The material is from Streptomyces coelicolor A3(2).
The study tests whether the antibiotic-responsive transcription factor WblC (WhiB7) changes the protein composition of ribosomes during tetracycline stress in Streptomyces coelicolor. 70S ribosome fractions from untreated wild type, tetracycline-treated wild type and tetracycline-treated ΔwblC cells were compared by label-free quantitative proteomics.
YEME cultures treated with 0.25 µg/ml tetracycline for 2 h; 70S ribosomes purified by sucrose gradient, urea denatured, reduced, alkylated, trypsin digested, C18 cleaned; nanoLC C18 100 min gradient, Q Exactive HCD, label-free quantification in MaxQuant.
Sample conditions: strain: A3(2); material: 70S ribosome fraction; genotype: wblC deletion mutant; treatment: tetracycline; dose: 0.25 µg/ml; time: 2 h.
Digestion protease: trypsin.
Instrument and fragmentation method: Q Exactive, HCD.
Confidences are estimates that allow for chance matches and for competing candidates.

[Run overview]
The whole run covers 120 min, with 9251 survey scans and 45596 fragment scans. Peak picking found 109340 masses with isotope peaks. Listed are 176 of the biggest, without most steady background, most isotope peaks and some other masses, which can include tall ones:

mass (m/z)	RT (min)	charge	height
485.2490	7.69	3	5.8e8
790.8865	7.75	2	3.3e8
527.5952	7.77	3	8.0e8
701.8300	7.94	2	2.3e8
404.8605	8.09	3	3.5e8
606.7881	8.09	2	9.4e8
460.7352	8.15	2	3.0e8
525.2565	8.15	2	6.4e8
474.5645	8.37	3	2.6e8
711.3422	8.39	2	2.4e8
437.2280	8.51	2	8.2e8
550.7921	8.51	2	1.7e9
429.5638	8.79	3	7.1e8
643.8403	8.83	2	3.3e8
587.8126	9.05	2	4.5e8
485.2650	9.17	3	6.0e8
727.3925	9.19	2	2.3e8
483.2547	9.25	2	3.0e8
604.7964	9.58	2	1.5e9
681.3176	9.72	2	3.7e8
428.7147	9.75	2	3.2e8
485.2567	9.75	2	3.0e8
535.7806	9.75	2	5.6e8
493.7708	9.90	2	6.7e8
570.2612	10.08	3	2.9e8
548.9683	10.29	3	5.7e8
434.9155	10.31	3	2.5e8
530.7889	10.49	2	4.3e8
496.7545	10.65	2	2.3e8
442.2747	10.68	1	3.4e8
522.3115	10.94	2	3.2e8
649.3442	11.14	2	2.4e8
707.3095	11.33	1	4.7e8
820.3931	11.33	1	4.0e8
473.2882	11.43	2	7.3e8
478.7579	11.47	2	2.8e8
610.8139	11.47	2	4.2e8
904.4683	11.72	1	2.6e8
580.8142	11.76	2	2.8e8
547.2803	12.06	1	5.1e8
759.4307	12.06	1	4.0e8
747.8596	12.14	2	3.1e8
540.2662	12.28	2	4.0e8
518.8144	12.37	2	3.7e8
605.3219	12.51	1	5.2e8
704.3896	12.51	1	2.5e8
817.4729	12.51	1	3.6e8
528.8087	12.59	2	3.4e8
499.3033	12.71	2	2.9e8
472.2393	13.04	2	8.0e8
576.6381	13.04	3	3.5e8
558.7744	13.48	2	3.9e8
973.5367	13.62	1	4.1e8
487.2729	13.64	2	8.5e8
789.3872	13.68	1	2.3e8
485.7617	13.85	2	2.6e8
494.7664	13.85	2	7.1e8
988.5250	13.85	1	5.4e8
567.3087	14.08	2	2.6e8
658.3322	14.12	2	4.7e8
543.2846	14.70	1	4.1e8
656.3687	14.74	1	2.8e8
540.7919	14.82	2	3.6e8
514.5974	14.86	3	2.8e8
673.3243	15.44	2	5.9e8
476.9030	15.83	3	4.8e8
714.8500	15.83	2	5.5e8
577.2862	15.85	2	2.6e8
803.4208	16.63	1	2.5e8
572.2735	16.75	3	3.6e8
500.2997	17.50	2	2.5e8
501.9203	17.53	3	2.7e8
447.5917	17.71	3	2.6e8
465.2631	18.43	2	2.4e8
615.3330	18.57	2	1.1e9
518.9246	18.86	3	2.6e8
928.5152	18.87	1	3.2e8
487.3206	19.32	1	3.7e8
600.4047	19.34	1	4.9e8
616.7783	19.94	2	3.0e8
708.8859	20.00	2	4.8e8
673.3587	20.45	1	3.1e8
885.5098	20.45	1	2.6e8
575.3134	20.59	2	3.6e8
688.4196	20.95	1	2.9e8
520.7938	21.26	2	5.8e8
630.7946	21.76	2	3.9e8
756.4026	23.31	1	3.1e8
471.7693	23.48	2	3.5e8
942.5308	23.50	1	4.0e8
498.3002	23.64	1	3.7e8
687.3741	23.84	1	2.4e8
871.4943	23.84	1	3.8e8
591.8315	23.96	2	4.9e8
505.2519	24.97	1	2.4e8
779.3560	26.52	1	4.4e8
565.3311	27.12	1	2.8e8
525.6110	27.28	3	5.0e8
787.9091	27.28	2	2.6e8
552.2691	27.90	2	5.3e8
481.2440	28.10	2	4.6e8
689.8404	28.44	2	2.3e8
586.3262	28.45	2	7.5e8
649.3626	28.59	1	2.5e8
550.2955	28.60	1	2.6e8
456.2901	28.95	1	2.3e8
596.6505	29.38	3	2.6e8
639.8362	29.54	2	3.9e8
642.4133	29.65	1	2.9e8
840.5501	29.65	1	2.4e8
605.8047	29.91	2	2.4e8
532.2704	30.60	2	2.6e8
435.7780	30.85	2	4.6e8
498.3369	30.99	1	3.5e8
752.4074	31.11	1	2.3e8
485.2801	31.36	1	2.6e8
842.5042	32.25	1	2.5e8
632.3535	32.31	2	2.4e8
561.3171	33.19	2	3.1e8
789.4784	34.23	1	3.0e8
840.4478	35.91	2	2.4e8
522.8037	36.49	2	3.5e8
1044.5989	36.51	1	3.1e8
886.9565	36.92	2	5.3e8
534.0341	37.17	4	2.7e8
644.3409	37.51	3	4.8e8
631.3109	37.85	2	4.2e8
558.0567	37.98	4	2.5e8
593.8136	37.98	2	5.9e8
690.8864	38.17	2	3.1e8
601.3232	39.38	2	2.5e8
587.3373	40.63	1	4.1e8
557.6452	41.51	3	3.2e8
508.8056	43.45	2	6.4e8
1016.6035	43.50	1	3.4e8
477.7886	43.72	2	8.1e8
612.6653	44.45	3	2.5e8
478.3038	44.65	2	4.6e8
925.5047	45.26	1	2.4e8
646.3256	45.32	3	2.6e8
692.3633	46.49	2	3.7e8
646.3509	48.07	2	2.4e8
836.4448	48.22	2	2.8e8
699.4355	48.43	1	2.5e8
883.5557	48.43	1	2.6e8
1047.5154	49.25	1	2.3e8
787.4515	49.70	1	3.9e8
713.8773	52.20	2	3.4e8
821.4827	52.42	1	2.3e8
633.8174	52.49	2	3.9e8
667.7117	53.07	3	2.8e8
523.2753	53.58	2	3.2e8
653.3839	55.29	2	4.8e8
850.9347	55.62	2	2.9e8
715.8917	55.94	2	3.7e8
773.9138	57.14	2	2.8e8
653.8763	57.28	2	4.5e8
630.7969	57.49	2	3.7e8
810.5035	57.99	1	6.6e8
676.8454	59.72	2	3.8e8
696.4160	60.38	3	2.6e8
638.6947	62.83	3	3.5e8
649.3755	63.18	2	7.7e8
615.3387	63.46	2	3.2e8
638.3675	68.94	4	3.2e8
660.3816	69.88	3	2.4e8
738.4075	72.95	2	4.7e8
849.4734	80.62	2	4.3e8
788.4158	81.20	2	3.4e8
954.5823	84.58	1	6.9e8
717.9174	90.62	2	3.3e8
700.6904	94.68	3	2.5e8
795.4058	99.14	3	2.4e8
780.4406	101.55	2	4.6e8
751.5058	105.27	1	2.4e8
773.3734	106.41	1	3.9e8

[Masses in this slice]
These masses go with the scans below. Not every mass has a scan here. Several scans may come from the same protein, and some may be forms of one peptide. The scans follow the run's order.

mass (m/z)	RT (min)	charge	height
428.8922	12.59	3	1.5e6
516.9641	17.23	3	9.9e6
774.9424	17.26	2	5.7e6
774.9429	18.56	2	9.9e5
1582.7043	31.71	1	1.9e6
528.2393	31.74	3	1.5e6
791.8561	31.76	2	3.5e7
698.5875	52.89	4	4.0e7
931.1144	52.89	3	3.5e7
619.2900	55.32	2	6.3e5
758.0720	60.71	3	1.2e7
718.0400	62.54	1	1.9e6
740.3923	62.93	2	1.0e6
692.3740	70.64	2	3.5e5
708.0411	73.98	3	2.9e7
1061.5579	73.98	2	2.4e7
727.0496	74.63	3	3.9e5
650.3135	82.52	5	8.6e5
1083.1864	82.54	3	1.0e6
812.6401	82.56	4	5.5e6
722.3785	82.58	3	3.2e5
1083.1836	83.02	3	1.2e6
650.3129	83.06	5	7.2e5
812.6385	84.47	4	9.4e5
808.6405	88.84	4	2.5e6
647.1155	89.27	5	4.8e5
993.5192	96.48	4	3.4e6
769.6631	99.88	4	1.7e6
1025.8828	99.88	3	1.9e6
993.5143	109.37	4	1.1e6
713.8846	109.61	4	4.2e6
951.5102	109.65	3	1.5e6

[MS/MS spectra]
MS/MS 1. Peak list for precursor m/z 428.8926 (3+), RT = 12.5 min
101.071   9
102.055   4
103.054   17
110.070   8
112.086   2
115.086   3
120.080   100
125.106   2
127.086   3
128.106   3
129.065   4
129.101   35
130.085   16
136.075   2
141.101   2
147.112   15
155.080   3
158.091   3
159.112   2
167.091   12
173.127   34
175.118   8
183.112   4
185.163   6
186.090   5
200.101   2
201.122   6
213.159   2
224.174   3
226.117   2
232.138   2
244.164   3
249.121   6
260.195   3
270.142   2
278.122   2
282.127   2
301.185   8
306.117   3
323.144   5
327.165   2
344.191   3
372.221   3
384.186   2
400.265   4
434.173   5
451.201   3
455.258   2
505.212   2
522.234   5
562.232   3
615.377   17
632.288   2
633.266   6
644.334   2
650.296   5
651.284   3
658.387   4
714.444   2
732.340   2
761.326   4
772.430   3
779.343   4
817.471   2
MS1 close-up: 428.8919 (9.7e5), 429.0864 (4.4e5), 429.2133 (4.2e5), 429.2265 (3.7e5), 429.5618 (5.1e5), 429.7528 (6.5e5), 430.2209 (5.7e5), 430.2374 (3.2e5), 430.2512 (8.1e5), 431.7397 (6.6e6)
Explained peaks: none
Matches: unknown

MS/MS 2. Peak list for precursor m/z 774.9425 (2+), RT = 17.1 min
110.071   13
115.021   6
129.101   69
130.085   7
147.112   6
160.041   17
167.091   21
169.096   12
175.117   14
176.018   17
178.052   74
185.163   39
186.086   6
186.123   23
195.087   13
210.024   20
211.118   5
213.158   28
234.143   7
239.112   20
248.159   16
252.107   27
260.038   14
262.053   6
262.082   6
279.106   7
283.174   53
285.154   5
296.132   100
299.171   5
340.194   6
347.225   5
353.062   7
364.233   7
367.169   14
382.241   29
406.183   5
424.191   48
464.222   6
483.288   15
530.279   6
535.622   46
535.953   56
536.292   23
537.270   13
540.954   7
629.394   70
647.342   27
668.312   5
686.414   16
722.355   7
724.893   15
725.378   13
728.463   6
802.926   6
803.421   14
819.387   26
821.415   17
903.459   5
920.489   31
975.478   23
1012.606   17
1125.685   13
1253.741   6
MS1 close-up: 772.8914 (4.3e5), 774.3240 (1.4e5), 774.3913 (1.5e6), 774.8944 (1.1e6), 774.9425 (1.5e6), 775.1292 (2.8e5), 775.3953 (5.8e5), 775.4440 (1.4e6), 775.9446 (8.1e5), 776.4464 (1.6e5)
Explained peaks: b2 296.132, y6 629.394, y1-H2O 129.101, internal PGK 283.174, b3 424.191, b8 920.489, internal VPGK 382.241, y10 1012.606, b7 821.415, y2 248.159, internal PGKVT 483.288, b7-H2O 803.421, b4 537.270, imm(H) 110.071, y11 1125.685, y1-NH3 130.085, b6 722.355, y7 728.463, y1 147.112, y12 1253.741, y3 347.225, internal GQV 285.154, internal QIG 299.171, b3-H2O 406.183, b8-NH3 903.459
Matches:
- TH[+57.0215]QIGQVVPGKVTK (prob. 0.60)
- [+57.0215]-THQIGQVVPGKVTK (prob. 0.15)
- something unlisted (prob. 0.25)
Protein: Small ribosomal subunit protein bS1 (rpsA, Q9S2K5), if the peptide is right

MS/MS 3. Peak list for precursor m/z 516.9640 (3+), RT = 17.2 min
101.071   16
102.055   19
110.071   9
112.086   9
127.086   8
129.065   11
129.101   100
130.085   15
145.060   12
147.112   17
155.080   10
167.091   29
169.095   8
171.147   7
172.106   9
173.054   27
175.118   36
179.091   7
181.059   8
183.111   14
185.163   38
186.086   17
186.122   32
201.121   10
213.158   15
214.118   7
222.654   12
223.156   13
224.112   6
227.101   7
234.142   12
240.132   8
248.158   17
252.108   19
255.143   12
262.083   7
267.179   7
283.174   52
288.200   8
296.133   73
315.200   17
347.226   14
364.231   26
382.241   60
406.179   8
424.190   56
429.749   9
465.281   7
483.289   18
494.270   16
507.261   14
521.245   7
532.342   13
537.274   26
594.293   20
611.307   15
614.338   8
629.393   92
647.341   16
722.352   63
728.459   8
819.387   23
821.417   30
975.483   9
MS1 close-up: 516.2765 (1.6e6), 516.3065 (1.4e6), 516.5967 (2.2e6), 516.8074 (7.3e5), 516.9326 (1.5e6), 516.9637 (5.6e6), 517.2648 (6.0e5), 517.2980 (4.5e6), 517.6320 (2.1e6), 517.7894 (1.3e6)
Explained peaks: y1-H2O 129.101, y6 629.393, b2 296.133, b6 722.352, internal VPGK 382.241, b3 424.190, internal PGK 283.174, b7 821.417, b4 537.274, b5 594.293, internal PGKVT 483.289, y6²⁺ 315.200, y2 248.158, y1 147.112, imm(Q) 101.071, y1-NH3 130.085, y3 347.226, y5 532.342, imm(H) 110.071, y7 728.459, b3-H2O 406.179
Matches:
- TH[+57.0215]QIGQVVPGKVTK (prob. 0.45)
- [+57.0215]-THQIGQVVPGKVTK (prob. 0.30)
- something unlisted (prob. 0.25)
Protein: Small ribosomal subunit protein bS1 (rpsA, Q9S2K5), if the peptide is right

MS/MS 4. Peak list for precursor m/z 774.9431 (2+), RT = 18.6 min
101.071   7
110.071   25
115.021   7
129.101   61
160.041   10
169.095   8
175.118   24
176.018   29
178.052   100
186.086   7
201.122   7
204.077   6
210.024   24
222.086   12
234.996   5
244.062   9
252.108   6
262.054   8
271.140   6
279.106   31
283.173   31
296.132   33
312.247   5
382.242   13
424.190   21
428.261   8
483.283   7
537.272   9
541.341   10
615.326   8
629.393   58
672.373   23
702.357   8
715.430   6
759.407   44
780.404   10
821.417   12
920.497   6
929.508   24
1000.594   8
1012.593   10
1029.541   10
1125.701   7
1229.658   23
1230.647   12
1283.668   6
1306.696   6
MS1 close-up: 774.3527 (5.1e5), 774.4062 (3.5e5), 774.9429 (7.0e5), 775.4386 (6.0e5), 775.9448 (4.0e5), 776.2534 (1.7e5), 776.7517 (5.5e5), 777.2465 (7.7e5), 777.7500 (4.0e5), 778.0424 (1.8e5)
Explained peaks: y1-H2O 129.101, y6 629.393, b2 296.132, internal PGK 283.173, imm(H) 110.071, b3 424.190, internal VPGK 382.242, b7 821.417, y10 1012.593, b4 537.272, imm(Q) 101.071, y11 1125.701, b8 920.497
Matches:
- TH[+57.0215]QIGQVVPGKVTK (prob. 0.35)
- something unlisted (prob. 0.65)
Protein: Small ribosomal subunit protein bS1 (rpsA, Q9S2K5), if the peptide is right

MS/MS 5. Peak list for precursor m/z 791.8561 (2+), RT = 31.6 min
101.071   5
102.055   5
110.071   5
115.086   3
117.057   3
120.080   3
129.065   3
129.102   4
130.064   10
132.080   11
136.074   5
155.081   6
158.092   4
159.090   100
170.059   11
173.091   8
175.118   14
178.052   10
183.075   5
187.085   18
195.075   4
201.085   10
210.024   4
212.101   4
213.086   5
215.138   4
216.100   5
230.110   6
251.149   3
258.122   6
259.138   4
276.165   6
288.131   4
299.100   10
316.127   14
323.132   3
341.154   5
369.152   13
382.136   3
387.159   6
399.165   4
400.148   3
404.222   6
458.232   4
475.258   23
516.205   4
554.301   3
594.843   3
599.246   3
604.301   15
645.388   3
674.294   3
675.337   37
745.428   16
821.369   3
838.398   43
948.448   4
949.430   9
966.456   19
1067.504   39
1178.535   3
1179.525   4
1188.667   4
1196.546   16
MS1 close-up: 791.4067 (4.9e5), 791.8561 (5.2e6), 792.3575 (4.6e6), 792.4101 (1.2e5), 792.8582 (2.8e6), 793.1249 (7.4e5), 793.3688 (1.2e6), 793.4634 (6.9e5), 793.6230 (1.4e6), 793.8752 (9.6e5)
Explained peaks: imm(W) 159.090, y7 838.398, y9 1067.504, y6 675.337, y4 475.258, y8 966.456, y10 1196.546, y5 604.301, internal WE 316.127, y1 175.118, b3-H2O 369.152, b2 201.085, y8-NH3 949.430, a2 173.091, b3 387.159, y2 276.165, internal TQ 230.110, internal AW 258.122, y3 404.222, imm(Q) 101.071, b2-H2O 183.075, imm(Y) 136.074, a1 102.055, internal TQ-H2O 212.101, y2-NH3 259.138, y10-NH3 1179.525, internal WE-CO 288.131, y1-NH3 158.092, y4-NH3 458.232, y8-H2O 948.448, b4 516.205, b5-H2O 599.246, y7-NH3 821.369, y10-H2O 1178.535
Matches:
- EAWETQYAEAQTR (prob. 0.99)
Protein: Small ribosomal subunit protein bS1 (rpsA, Q9S2K5)

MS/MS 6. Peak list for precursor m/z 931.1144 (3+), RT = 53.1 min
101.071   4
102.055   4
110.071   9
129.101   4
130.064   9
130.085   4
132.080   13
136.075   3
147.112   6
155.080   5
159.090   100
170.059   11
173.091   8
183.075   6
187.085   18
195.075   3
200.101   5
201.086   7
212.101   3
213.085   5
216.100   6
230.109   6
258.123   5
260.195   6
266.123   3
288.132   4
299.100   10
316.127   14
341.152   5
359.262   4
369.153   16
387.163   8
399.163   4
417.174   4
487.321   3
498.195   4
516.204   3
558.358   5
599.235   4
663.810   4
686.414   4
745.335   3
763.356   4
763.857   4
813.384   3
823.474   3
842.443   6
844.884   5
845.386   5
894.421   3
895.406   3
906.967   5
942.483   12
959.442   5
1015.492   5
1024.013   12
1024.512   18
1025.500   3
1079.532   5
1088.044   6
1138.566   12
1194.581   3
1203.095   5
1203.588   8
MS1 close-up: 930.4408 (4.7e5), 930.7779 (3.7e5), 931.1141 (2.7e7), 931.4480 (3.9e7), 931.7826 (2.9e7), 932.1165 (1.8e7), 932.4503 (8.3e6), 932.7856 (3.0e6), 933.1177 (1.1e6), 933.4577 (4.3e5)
Against scan 5, this peptide measures about 1208.62 Da heavier. Shared peaks include that scan's b2, b3 and b4.
Explained peaks: imm(W) 159.090, y17²⁺+i 1024.512, b3-H2O 369.153, internal WE 316.127, y16²⁺ 942.483, y19²⁺ 1138.566, y17²⁺ 1024.013, imm(H) 110.071, y20²⁺+i 1203.588, b3 387.163, a2 173.091, b2 201.086, b2-H2O 183.075, y1 147.112, y18²⁺ 1088.044, y2 260.195, y14²⁺ 842.443, y5 558.358, internal AQ 200.101, internal AW 258.123, y20²⁺ 1203.095, y15²⁺ 906.967, y17-NH3²⁺ 1015.492, y18-NH3²⁺ 1079.532, imm(Q) 101.071, a1 102.055, y6 686.414, internal WET-H2O 399.163, y1-H2O 129.101, y3 359.262, y1-NH3 130.085, internal WE-CO 288.132, internal WET 417.174, b4-H2O 498.195, b4 516.204, y20-NH3²⁺ 1194.581, imm(Y) 136.075, internal QH 266.123, y4 487.321, y7 823.474
Matches:
- EAWETQYAEAQTRFEQHQAQVIK (prob. 0.99)
Protein: Small ribosomal subunit protein bS1 (rpsA, Q9S2K5)

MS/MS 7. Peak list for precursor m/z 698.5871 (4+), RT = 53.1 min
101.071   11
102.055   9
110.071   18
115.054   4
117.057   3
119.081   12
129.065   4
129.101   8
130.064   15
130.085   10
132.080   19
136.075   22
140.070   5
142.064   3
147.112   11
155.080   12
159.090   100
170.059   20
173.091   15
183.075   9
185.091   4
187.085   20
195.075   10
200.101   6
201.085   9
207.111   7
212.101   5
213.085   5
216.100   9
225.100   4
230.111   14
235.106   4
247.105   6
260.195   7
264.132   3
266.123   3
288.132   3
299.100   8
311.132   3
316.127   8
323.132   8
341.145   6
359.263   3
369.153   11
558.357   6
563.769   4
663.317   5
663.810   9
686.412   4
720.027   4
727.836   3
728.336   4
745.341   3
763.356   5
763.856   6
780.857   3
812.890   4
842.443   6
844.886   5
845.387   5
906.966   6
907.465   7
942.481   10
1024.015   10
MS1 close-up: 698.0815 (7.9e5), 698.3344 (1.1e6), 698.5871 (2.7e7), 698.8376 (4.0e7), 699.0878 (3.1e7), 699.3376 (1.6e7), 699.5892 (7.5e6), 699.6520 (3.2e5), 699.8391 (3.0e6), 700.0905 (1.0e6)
Same neutral mass as scan 6, in a different charge state and at about the same time. Shared peaks include scan 6's y2, y3, y5, y6, y14²⁺, y15²⁺, y16²⁺ and y17²⁺.
Explained peaks: imm(W) 159.090, imm(Y) 136.075, imm(H) 110.071, a2 173.091, internal TQ 230.111, imm(Q) 101.071, b3-H2O 369.153, y1 147.112, y16²⁺ 942.481, y1-NH3 130.085, y17²⁺ 1024.015, b2-H2O 183.075, b2 201.085, a1 102.055, internal WE 316.127, y1-H2O 129.101, y15²⁺+i 907.465, internal YA-CO 207.111, y2 260.195, y14²⁺ 842.443, internal AQ 200.101, y15²⁺ 906.966, y5 558.357, internal TQ-H2O 212.101, internal YA 235.106, y6 686.412, internal WE-CO 288.132, y3 359.263, internal QH 266.123
Matches:
- EAWETQYAEAQTRFEQHQAQVIK (prob. 0.90)
Protein: Small ribosomal subunit protein bS1 (rpsA, Q9S2K5)

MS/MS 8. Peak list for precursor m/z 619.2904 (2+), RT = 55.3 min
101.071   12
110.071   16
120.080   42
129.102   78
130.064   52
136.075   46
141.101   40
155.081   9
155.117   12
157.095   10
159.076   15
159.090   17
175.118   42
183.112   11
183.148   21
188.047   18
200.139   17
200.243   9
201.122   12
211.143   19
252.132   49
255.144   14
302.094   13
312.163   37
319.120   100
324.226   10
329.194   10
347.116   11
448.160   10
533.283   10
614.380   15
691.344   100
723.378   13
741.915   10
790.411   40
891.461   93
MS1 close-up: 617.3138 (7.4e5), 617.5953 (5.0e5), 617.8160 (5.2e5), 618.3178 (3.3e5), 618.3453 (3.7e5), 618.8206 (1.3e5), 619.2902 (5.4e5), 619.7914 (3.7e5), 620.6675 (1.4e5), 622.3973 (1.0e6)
Explained peaks: y7 691.344, a2 319.120, y9 891.461, imm(F) 120.080, y1 175.118, y8 790.411, y3-NH3 312.163, imm(W) 159.090, internal AS 159.076, y2-NH3 255.144, internal TV 201.122, b2 347.116, internal TV-H2O 183.112, b3 448.160, y5 533.283, y3 329.194, internal GP 155.081
Matches:
- C[+57.0215]WTVASGFGPR (prob. 0.99)
Protein: Nitroreductase family deazaflavin-dependent oxidoreductase (SCO7200, Q9K447)

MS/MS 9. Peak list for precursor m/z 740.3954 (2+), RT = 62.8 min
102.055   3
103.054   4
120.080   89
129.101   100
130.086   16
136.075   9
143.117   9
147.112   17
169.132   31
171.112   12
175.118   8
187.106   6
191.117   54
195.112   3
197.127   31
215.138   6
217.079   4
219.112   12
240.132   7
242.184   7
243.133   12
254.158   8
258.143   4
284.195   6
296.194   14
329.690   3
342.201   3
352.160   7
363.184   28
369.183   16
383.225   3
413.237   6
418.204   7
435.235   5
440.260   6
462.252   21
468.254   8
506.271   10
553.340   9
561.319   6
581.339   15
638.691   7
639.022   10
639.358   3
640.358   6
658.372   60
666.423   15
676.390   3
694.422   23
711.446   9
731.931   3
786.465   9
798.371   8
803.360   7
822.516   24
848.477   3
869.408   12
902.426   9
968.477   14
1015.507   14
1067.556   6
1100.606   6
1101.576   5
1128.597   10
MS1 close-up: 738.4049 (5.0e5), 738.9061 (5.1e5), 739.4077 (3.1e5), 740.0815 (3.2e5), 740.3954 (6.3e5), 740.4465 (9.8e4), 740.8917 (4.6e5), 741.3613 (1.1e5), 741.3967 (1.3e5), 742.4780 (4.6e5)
Explained peaks: y8 968.477, b2 171.112, y7 869.408, y4 506.271, a2 143.117, imm(Y) 136.075, y1 175.118, y6 798.371, y3-NH3 418.204, b4 413.237, b3 284.195, y9 1067.556, y3 435.235, imm(E) 102.055
Matches:
- AVLEVVAYEAPYR (prob. 0.90)
Protein: Nitroreductase family deazaflavin-dependent oxidoreductase (SCO7200, Q9K447)

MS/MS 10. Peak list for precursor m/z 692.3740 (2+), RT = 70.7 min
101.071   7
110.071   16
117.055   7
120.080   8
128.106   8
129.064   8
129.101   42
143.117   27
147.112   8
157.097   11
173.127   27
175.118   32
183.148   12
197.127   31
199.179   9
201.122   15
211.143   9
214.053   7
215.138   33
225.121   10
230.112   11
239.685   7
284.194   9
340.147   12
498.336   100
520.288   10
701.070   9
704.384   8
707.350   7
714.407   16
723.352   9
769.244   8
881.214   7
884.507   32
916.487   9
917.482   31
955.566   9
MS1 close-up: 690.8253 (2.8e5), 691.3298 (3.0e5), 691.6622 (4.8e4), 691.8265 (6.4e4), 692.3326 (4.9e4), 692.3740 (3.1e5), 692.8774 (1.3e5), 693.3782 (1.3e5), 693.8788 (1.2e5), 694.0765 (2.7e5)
Explained peaks: y4 498.336, a2 215.138, y8 884.507, y1 175.118, y6 714.407, b3-H2O 340.147, b2-H2O 225.121, y9 955.566
Matches:
- ELDAAGITDPLLR (prob. 0.90)
Protein: Phytoene synthase (crtI, Q9RIX8)

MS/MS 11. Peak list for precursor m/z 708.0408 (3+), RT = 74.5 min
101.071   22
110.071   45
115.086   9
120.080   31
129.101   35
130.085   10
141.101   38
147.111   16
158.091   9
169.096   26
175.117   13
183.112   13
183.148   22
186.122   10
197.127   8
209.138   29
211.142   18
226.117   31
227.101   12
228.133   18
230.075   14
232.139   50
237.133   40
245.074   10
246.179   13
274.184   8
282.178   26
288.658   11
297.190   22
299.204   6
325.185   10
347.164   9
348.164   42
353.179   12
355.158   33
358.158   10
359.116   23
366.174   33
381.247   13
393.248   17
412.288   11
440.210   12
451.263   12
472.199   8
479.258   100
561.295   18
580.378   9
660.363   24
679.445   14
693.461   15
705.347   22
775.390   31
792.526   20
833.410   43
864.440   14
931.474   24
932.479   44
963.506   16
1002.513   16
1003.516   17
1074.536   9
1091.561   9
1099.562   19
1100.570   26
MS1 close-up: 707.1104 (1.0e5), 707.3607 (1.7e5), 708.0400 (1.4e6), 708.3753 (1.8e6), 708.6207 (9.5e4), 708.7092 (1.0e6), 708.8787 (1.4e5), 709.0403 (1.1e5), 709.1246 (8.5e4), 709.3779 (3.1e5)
Explained peaks: b4 479.258, imm(H) 110.071, b8 932.479, b7 833.410, b3-H2O 348.164, b2 237.133, y1-H2O 129.101, internal PEQ 355.158, b3 366.174, imm(F) 120.080, a2 209.138, internal NDE 359.116, imm(Q) 101.071, b6 705.347, internal IP-CO 183.148, internal QV 228.133, internal IP 211.142, y3 393.248, y1 147.111, y8 963.506, internal ND 230.075, y7 864.440, y2 246.179, internal PE 227.101, b6²⁺ 353.179, a4 451.263, b5²⁺ 288.658, internal DE 245.074, y1-NH3 130.085, internal DEI 358.158, y9 1091.561, y9-NH3 1074.536, y3²⁺ 197.127, internal NDEI 472.199
Matches:
- HVEIPEQVVQVNDEIFVK (prob. 0.99)
Protein: Small ribosomal subunit protein bS1 (rpsA, Q9S2K5)

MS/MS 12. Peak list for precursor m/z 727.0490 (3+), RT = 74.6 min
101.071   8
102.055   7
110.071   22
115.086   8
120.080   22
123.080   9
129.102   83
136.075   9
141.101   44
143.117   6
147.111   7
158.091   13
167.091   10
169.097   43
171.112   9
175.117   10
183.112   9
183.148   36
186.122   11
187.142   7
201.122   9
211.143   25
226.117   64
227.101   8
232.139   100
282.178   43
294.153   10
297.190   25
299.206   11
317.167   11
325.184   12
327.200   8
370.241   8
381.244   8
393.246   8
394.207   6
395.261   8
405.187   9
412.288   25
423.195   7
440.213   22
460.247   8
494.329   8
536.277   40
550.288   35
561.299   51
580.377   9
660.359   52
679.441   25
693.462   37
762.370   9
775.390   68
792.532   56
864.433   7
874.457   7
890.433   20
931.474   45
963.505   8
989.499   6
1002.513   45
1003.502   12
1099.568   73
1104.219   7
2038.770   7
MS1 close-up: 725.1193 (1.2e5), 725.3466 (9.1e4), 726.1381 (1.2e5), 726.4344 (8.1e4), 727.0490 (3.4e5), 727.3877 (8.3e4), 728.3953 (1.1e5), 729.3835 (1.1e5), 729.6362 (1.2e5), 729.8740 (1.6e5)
Explained peaks: y1-H2O 129.102, b4 536.277, imm(F) 120.080, imm(H) 110.071, b7 890.433, b5²⁺ 317.167, a1 167.091, b2 294.153, b3-H2O 405.187, b6 762.370, imm(Q) 101.071, y3 393.246, y8 963.505, y1 147.111, imm(E) 102.055, b3 423.195, y7 864.433, b8 989.499
Matches:
- [+57.0215]-HVEIPEQVVQVNDEIFVK (prob. 0.35)
- H[+57.0215]VEIPEQVVQVNDEIFVK (prob. 0.05)
- something unlisted (prob. 0.60)
Protein: Small ribosomal subunit protein bS1 (rpsA, Q9S2K5), if the peptide is right

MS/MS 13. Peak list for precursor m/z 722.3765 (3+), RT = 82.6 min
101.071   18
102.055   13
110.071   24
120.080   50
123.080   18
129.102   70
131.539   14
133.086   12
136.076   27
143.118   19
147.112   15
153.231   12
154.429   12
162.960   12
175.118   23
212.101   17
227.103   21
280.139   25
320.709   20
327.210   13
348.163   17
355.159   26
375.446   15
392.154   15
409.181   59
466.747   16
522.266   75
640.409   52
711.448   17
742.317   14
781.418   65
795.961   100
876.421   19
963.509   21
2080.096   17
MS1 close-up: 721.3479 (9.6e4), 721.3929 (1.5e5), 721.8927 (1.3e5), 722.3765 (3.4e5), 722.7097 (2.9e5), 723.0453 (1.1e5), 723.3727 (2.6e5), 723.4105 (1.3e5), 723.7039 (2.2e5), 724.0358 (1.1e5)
Explained peaks: b4 522.266, y1-H2O 129.102, b3 409.181, imm(F) 120.080, internal PEQ 355.159, b2 280.139, imm(H) 110.071, y8 963.509, b7 876.421, imm(Q) 101.071, y1 147.112, imm(E) 102.055
Matches:
- [+43.0058]-HVEIPEQVVQVNDEIFVK (prob. 0.40)
- something unlisted (prob. 0.60)
Protein: Small ribosomal subunit protein bS1 (rpsA, Q9S2K5), if the peptide is right

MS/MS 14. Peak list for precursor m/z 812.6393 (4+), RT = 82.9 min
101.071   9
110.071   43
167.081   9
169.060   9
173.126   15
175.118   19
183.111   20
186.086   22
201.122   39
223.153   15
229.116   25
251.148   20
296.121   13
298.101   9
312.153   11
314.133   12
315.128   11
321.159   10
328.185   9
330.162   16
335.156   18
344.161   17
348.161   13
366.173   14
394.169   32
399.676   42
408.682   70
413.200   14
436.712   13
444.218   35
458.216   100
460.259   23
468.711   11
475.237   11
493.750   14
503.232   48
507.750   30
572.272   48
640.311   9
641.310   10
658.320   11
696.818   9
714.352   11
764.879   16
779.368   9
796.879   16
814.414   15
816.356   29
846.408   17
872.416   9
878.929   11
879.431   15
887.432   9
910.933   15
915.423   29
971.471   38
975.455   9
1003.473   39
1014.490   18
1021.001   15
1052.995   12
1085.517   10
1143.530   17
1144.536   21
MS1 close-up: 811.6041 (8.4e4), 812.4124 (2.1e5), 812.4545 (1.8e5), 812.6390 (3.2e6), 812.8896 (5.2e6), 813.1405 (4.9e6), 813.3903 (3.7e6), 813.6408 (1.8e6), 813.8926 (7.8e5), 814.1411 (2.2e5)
Explained peaks: b8²⁺ 458.216, b7²⁺ 408.682, b4 503.232, b10²⁺ 572.272, imm(H) 110.071, b7-H2O²⁺ 399.676, y17²⁺ 1003.473, internal VT 201.122, y17-CH4SO²⁺ 971.471, b9²⁺ 507.750, b7 816.356, b8 915.423, internal ID 229.116, y3 460.259, internal GQ 186.086, b10+i 1144.536, internal VT-H2O 183.111, b2 251.148, y1 175.118, b9 1014.490, b6-H2O²⁺ 335.156, b6²⁺ 344.161, y14²⁺ 846.408, b10 1143.530, internal EVT 330.162, y13²⁺ 796.879, y13-CH4SO²⁺ 764.879, b16²⁺+i 879.431, internal VT-CO 173.126, a2 223.153, y15²⁺ 910.933, y14-CH4SO²⁺ 814.414, y18-CH4SO²⁺ 1021.001, b3 366.173, internal PSEV 413.200, internal PSE-H2O 296.121, y7-CH4SO²⁺ 436.712, b3-H2O 348.161, internal PSE 314.133, y18²⁺ 1052.995, internal GQE 315.128, y5-CH4SO 658.320, y7²⁺ 468.711, b16²⁺ 878.929, internal EVT-H2O 312.153, b13²⁺ 714.352, a4 475.237, b12-H2O²⁺ 641.310, y7-CH4SO 872.416, imm(Q) 101.071, y11²⁺ 696.818, a8 887.432, internal EVV 328.185
Matches:
- HIDHPSEVVEVGQEVTVEVLDVDM[+15.9949]DRER (prob. 0.99)
Protein: Small ribosomal subunit protein bS1 (rpsA, Q9S2K5)

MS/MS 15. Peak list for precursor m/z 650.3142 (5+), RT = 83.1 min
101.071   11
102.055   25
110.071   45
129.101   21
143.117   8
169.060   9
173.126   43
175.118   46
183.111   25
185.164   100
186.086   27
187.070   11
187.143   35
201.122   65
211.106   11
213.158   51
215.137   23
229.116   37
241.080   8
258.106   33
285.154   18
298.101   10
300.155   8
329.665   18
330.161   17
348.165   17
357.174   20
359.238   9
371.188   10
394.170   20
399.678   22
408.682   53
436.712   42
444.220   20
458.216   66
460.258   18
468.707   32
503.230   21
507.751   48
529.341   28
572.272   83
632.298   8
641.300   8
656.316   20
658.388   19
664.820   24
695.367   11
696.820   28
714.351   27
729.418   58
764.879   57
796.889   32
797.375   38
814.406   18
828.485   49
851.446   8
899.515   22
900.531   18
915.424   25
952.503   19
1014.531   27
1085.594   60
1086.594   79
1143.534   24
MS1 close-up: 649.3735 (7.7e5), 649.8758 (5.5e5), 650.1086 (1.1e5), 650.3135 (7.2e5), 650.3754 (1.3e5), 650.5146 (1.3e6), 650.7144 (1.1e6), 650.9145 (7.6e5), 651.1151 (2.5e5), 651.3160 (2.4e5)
The same neutral mass as scan 14, in a different charge state and at about the same time. The peaks in common include that scan's b9²⁺, b10, b10²⁺, b13²⁺, y1, y3, y7²⁺ and y11²⁺.
Explained peaks: b10²⁺ 572.272, b8²⁺ 458.216, b7²⁺ 408.682, b9²⁺ 507.751, y1 175.118, imm(H) 110.071, y7-CH4SO²⁺ 436.712, y7²⁺ 468.707, y11²⁺ 696.820, b13²⁺ 714.351, imm(E) 102.055, b8 915.424, y11-CH4SO²⁺ 664.820, b10 1143.534, b7-H2O²⁺ 399.678, b4 503.230, internal QEV 357.174, internal VGQ 285.154, y3 460.258, b3-H2O 348.165, internal EVT 330.161, imm(Q) 101.071, y10²⁺ 632.298
Matches:
- HIDHPSEVVEVGQEVTVEVLDVDM[+15.9949]DRER (prob. 0.90)
Protein: Small ribosomal subunit protein bS1 (rpsA, Q9S2K5)
Another precursor seems to contribute: VIADAVAEGLIAR, charge 2, m/z 649.37; its peaks: b2 213.158, y3 359.238, y5 529.341, y6 658.388, y7 729.418, y8 828.485, y11 1085.594

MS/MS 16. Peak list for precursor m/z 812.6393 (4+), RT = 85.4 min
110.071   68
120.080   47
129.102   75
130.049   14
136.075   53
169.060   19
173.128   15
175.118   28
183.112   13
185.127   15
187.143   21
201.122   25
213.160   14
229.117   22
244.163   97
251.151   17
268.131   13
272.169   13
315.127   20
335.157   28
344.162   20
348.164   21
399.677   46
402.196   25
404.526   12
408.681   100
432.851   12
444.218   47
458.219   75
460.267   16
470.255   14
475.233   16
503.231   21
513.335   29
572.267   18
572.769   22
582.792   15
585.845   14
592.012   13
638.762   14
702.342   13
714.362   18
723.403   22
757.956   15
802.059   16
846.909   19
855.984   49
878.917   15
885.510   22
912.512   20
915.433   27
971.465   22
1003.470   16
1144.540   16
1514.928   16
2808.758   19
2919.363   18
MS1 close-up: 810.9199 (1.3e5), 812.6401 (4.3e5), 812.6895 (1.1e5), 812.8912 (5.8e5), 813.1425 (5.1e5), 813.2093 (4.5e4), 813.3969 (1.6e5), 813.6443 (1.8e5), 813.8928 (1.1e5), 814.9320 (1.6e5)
The same precursor as scan 14, but 3 min later. Shared peaks include scan 14's b8, b8²⁺, b10²⁺, b13²⁺, b16²⁺, y1, y3 and y17²⁺.
Explained peaks: b7²⁺ 408.681, b8²⁺ 458.219, imm(H) 110.071, b7-H2O²⁺ 399.677, b6-H2O²⁺ 335.157, y1 175.118, b8 915.433, b10²⁺+i 572.769, b3-H2O 348.164, b4 503.231, internal GQE 315.127, b6²⁺ 344.162, b10²⁺ 572.267, b13²⁺ 714.362, b2 251.151, y17²⁺ 1003.470, y3 460.267, b16²⁺ 878.917, y18³⁺ 702.342
Matches:
- HIDHPSEVVEVGQEVTVEVLDVDM[+15.9949]DRER (prob. 0.90)
Protein: Small ribosomal subunit protein bS1 (rpsA, Q9S2K5)

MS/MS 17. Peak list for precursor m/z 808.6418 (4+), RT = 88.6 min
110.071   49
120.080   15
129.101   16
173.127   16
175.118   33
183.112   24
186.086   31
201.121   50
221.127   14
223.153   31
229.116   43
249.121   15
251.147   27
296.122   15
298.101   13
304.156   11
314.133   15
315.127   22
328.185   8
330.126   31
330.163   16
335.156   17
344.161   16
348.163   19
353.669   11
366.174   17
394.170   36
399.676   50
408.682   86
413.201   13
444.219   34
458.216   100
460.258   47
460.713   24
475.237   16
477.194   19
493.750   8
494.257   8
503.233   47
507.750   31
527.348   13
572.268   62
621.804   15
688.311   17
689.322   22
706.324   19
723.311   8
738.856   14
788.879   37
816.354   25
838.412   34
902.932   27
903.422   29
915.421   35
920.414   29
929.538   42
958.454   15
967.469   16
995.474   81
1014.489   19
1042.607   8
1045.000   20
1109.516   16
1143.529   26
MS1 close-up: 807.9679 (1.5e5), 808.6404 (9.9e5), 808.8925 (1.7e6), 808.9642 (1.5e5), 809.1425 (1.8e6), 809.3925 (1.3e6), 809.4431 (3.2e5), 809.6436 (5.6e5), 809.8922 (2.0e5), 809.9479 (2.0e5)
Relative to scan 14, the neutral mass is about 15.99 Da lighter. Recurring here: scan 14's b8, b8²⁺, b9, b9²⁺, b10, b10²⁺, y1 and y3. Moved by the same mass, divided by the ion's charge: scan 14's y7²⁺ to 460.713, y13²⁺ to 788.879, y14²⁺ to 838.412, y15²⁺ to 902.932, y17²⁺ to 995.474.
Explained peaks: b8²⁺ 458.216, b7²⁺ 408.682, y17²⁺ 995.474, b10²⁺ 572.268, internal VT 201.121, b7-H2O²⁺ 399.676, imm(H) 110.071, y3 460.258, b4 503.233, internal ID 229.116, y13²⁺ 788.879, b8 915.421, y14²⁺ 838.412, y1 175.118, a2 223.153, internal DVD 330.126, internal GQ 186.086, b9²⁺ 507.750, y7 920.414, b2 251.147, y15²⁺ 902.932, b10 1143.529, b7 816.354, y7²⁺ 460.713, internal VT-H2O 183.112, internal GQE 315.127, y18²⁺ 1045.000, y5 706.324, b9 1014.489, b3-H2O 348.163, b6-H2O²⁺ 335.156, y5-H2O 688.311, b3 366.174, internal EVT 330.163, a4 475.237, y19²⁺ 1109.516, b6²⁺ 344.161, internal VT-CO 173.127, internal PSE-H2O 296.122, internal PSE 314.133, b11²⁺ 621.804, y16-NH3²⁺ 958.454, internal PSEV 413.201, y2 304.156, y5²⁺ 353.669, internal EVV 328.185
Matches:
- HIDHPSEVVEVGQEVTVEVLDVDMDRER (prob. 0.99)
Protein: Small ribosomal subunit protein bS1 (rpsA, Q9S2K5)

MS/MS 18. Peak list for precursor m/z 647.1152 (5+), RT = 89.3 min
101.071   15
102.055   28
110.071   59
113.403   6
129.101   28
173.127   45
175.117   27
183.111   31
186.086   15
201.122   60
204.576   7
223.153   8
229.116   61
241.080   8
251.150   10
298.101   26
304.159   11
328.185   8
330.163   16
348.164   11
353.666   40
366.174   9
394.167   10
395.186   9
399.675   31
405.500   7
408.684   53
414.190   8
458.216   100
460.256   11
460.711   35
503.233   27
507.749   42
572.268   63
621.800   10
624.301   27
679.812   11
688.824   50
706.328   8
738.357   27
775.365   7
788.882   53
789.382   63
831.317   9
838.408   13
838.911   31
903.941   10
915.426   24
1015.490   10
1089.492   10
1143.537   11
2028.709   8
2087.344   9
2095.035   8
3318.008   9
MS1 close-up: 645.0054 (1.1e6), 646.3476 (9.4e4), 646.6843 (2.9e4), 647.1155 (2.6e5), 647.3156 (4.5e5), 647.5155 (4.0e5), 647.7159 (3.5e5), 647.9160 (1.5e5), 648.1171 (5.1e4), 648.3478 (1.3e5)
Same neutral mass as scan 17, in a different charge state. Shared peaks include that scan's y1, y2, y3, y5, y5²⁺, y7²⁺, y13²⁺ and y14²⁺.
Explained peaks: b8²⁺ 458.216, b10²⁺ 572.268, y13²⁺+i 789.382, internal ID 229.116, internal VT 201.122, imm(H) 110.071, y13²⁺ 788.882, b7²⁺ 408.684, y11²⁺ 688.824, internal VT-CO 173.127, b9²⁺ 507.749, y5²⁺ 353.666, y7²⁺ 460.711, internal VT-H2O 183.111, b7-H2O²⁺ 399.675, imm(E) 102.055, y12²⁺ 738.357, b4 503.233, y1 175.117, y10²⁺ 624.301, b8 915.426, internal EVT 330.163, imm(Q) 101.071, internal GQ 186.086, y14²⁺ 838.408, y2 304.159, y11-H2O²⁺ 679.812, b3-H2O 348.164, y3 460.256, b10 1143.537, b11²⁺ 621.800, b2 251.150, b3 366.174, a2 223.153, y5 706.328, internal EVV 328.185
Matches:
- HIDHPSEVVEVGQEVTVEVLDVDMDRER (prob. 0.99)
Protein: Small ribosomal subunit protein bS1 (rpsA, Q9S2K5)

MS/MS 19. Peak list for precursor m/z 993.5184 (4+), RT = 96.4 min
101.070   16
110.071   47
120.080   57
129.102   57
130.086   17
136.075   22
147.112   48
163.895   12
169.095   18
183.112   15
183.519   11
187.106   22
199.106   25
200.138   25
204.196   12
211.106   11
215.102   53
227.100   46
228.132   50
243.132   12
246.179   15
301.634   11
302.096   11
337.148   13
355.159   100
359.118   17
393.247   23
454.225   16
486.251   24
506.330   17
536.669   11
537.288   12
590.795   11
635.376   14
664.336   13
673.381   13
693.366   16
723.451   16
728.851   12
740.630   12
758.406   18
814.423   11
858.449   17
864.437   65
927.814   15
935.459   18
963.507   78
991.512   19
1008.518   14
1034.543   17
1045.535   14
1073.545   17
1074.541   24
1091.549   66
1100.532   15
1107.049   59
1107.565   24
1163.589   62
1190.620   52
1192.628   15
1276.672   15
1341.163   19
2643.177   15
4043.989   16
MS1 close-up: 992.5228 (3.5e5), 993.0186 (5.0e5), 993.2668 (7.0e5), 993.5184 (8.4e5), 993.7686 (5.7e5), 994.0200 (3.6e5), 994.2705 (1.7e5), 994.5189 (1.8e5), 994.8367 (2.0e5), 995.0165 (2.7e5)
Explained peaks: internal PEQ 355.159, y8 963.507, y9 1091.549, y7 864.437, b21²⁺ 1163.589, b20²⁺ 1107.049, y1-H2O 129.102, imm(F) 120.080, b2 215.102, y10 1190.620, internal QV 228.132, y1 147.112, imm(H) 110.071, internal PE 227.100, internal PE-CO 199.106, internal QV-CO 200.138, y9-NH3 1074.541, y3 393.247, a2 187.106, y9-H2O 1073.545, y1-NH3 130.086, internal NDE 359.118, y4 506.330, imm(Q) 101.070, internal PEQV 454.225, y2 246.179, y5 635.376, internal PEQ-H2O 337.148, y9-H2O²⁺ 537.288, internal IE 243.132, internal DEG 302.096
Matches:
- VDEGIEGLVHISELAERHVEIPEQVVQVNDEIFVK as its M+2 isotope (prob. 0.80)
- VDEGIEGLVHISELAERHVEIPEQ[+0.9840]VVQVNDEIFVK as its M+1 isotope (prob. 0.05)
Protein: Small ribosomal subunit protein bS1 (rpsA, Q9S2K5)

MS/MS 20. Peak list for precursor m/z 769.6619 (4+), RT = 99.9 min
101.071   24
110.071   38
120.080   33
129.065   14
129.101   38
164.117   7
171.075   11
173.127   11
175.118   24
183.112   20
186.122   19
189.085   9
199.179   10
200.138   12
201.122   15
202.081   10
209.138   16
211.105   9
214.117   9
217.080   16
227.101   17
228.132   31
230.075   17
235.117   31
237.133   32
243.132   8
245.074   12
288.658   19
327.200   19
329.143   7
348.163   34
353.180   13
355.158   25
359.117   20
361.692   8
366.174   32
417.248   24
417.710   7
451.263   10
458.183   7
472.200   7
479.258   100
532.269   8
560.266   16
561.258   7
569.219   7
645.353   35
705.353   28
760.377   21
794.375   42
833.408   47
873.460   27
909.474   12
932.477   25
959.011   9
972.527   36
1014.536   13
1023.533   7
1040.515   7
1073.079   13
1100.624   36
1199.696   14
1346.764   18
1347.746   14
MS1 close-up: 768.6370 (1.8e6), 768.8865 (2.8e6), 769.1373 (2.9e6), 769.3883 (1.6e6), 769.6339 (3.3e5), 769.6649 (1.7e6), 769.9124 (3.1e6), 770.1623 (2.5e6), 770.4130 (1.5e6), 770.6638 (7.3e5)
Against scan 11, this peptide measures about 953.52 Da heavier. The peaks in common include scan 11's b2, b3, b4, b5²⁺, b6, b6²⁺, b7 and b8. Shifted by that mass: that scan's y1 to 1100.624 (y9 here), y2 to 1199.696 (y10 here), y3 to 1346.764 (y11 here).
Explained peaks: b4 479.258, b7 833.408, imm(H) 110.071, y8 972.527, y9 1100.624, y5 645.353, b3-H2O 348.163, imm(F) 120.080, b3 366.174, b2 237.133, internal QV 228.132, b6 705.353, y7 873.460, b8 932.477, internal PEQ 355.158, y1 175.118, imm(Q) 101.071, y3 417.248, y6 760.377, internal NDE 359.117, internal QVV 327.200, internal VN-CO 186.122, b5²⁺ 288.658, y11 1346.764, internal ND 230.075, internal PE 227.101, a2 209.138, internal DE-CO 217.080, y10 1199.696, b6²⁺ 353.180, y15²⁺ 909.474, internal QV-CO 200.138, internal DE 245.074, internal ND-CO 202.081, a4 451.263, y16²⁺ 959.011, internal VN 214.117, y4 532.269, internal EI 243.132, internal VNDE 458.183, internal VND 329.143, internal NDEI 472.200
Matches:
- HVEIPEQVVQVNDEIFVKVIDIDLER (prob. 0.99)
Protein: Small ribosomal subunit protein bS1 (rpsA, Q9S2K5)

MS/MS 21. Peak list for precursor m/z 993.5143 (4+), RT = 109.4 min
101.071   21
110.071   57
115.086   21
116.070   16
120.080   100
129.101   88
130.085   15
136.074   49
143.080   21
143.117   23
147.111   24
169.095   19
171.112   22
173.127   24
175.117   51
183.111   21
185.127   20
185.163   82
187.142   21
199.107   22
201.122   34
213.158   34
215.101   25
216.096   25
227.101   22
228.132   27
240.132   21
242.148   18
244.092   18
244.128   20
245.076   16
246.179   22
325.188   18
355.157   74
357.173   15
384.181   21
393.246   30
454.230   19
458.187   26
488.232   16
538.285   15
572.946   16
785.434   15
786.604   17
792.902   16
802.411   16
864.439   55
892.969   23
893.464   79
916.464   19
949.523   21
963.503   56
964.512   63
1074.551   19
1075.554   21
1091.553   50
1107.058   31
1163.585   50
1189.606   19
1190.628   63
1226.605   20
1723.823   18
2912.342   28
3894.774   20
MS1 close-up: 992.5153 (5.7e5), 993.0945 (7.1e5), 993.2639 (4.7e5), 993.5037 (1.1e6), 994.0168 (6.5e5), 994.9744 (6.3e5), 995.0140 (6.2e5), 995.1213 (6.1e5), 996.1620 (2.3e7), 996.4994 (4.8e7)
Explained peaks: imm(F) 120.080, y1-H2O 129.101, internal PEQ 355.157, y8+i 964.512, y10 1190.628, imm(H) 110.071, y8 963.503, y7 864.439, y9 1091.553, b21²⁺ 1163.585, b20²⁺ 1107.058, y3 393.246, internal VNDE 458.187, b2 215.101, y1 147.111, y2 246.179, imm(Q) 101.071, b31-NH3²⁺ 1723.823, y1-NH3 130.085, internal EQV 357.173
Matches:
- VDEGIEGLVHISELAERHVEIPEQVVQVNDEIFVK as its M+2 isotope (prob. 0.80)
- VDEGIEGLVHISELAERHVEIPEQ[+0.9840]VVQVNDEIFVK as its M+1 isotope (prob. 0.10)
Protein: Small ribosomal subunit protein bS1 (rpsA, Q9S2K5)

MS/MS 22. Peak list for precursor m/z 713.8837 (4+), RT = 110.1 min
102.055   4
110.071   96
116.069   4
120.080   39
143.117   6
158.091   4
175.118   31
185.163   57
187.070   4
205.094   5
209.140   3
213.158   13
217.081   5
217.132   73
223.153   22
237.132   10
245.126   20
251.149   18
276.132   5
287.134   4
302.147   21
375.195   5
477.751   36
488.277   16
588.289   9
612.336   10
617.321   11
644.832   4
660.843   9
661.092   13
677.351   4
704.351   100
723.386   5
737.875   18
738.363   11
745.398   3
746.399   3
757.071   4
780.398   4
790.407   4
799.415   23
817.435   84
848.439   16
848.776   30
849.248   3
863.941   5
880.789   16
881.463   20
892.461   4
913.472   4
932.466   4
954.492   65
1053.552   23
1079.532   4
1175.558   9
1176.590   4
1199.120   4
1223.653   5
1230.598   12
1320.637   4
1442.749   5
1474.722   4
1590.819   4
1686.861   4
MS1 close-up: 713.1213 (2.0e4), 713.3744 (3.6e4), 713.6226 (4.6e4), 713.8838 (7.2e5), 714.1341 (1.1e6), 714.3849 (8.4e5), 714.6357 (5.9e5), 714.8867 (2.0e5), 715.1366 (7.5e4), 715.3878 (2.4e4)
Explained peaks: y6 704.351, imm(H) 110.071, y7 817.435, internal PF-CO 217.132, y8 954.492, a2 185.163, imm(F) 120.080, y8²⁺ 477.751, y1 175.118, y23³⁺+i 848.776, y22³⁺ 799.415, y9 1053.552, internal HI-CO 223.153, internal PFG 302.147, internal PF 245.126, internal HI 251.149, y24³⁺ 880.789, y4 488.277, y23³⁺ 848.439, b2 213.158, y24⁴⁺+i 661.092, y5 617.321, y11²⁺ 612.336, internal VH 237.132, y24⁴⁺ 660.843, y3 375.195, y11 1223.653, internal FG 205.094, internal SE 217.081, internal FGA 276.132, y1-NH3 158.091, imm(E) 102.055, internal EG 187.070, b16 1686.861, y2-NH3 287.134, internal VH-CO 209.140
Matches:
- LVPFGAFVRVDEGIEGLVHISELAER (prob. 0.99)
Protein: Small ribosomal subunit protein bS1 (rpsA, Q9S2K5)

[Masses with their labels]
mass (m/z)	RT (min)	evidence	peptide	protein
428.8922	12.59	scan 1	unknown	-
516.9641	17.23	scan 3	TH[+57.0215]QIGQVVPGKVTK (only a guess)	rpsA, if the peptide is right
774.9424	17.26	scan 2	TH[+57.0215]QIGQVVPGKVTK (uncertain)	rpsA, if the peptide is right
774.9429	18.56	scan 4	TH[+57.0215]QIGQVVPGKVTK (only a guess)	rpsA, if the peptide is right
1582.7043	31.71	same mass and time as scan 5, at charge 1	EAWETQYAEAQTR	rpsA
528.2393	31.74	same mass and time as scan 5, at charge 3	EAWETQYAEAQTR	rpsA
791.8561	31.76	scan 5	EAWETQYAEAQTR	rpsA
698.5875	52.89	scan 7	EAWETQYAEAQTRFEQHQAQVIK	rpsA
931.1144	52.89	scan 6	EAWETQYAEAQTRFEQHQAQVIK	rpsA
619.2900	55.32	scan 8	C[+57.0215]WTVASGFGPR	Nitroreductase family deazaflavin-dependent oxidoreductase (Q9K447)
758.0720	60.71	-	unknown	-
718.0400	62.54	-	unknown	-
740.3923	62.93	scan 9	AVLEVVAYEAPYR	Nitroreductase family deazaflavin-dependent oxidoreductase (Q9K447)
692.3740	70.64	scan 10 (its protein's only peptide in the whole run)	ELDAAGITDPLLR	crtI (rests on one peptide)
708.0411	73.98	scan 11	HVEIPEQVVQVNDEIFVK	rpsA
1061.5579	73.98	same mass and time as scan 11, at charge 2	HVEIPEQVVQVNDEIFVK	rpsA
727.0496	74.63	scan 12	[+57.0215]-HVEIPEQVVQVNDEIFVK (only a guess)	rpsA, if the peptide is right
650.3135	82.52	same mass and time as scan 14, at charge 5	HIDHPSEVVEVGQEVTVEVLDVDM[+15.9949]DRER	rpsA
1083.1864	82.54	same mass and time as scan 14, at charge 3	HIDHPSEVVEVGQEVTVEVLDVDM[+15.9949]DRER	rpsA
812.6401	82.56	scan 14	HIDHPSEVVEVGQEVTVEVLDVDM[+15.9949]DRER	rpsA
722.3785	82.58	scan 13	[+43.0058]-HVEIPEQVVQVNDEIFVK (only a guess)	rpsA, if the peptide is right
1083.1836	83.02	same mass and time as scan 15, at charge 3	HIDHPSEVVEVGQEVTVEVLDVDM[+15.9949]DRER	rpsA
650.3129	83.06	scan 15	HIDHPSEVVEVGQEVTVEVLDVDM[+15.9949]DRER	rpsA
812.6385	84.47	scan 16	HIDHPSEVVEVGQEVTVEVLDVDM[+15.9949]DRER	rpsA
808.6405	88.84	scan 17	HIDHPSEVVEVGQEVTVEVLDVDMDRER	rpsA
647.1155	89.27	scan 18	HIDHPSEVVEVGQEVTVEVLDVDMDRER	rpsA
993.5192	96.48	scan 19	VDEGIEGLVHISELAERHVEIPEQVVQVNDEIFVK as its M+2 isotope (uncertain)	rpsA
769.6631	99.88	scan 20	HVEIPEQVVQVNDEIFVKVIDIDLER	rpsA
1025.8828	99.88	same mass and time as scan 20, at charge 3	HVEIPEQVVQVNDEIFVKVIDIDLER	rpsA
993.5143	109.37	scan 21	VDEGIEGLVHISELAERHVEIPEQVVQVNDEIFVK as its M+2 isotope (uncertain)	rpsA
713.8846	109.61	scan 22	LVPFGAFVRVDEGIEGLVHISELAER	rpsA
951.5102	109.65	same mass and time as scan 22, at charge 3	LVPFGAFVRVDEGIEGLVHISELAER	rpsA

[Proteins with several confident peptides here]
- Scans 5, 6, 7, 11, 14, 15, 16, 17, 18, 19, 20, 21 and 22: 7 peptides of Small ribosomal subunit protein bS1 (rpsA, Q9S2K5). These scans cover residues 247-274, 307-358 and 420-442 of its 502 residues. Scans 2, 3, 4, 12 and 13 may belong here too.
- Scans 8 and 9: 2 peptides of Nitroreductase family deazaflavin-dependent oxidoreductase (SCO7200, Q9K447). These scans cover residues 57-80 of its 181 residues.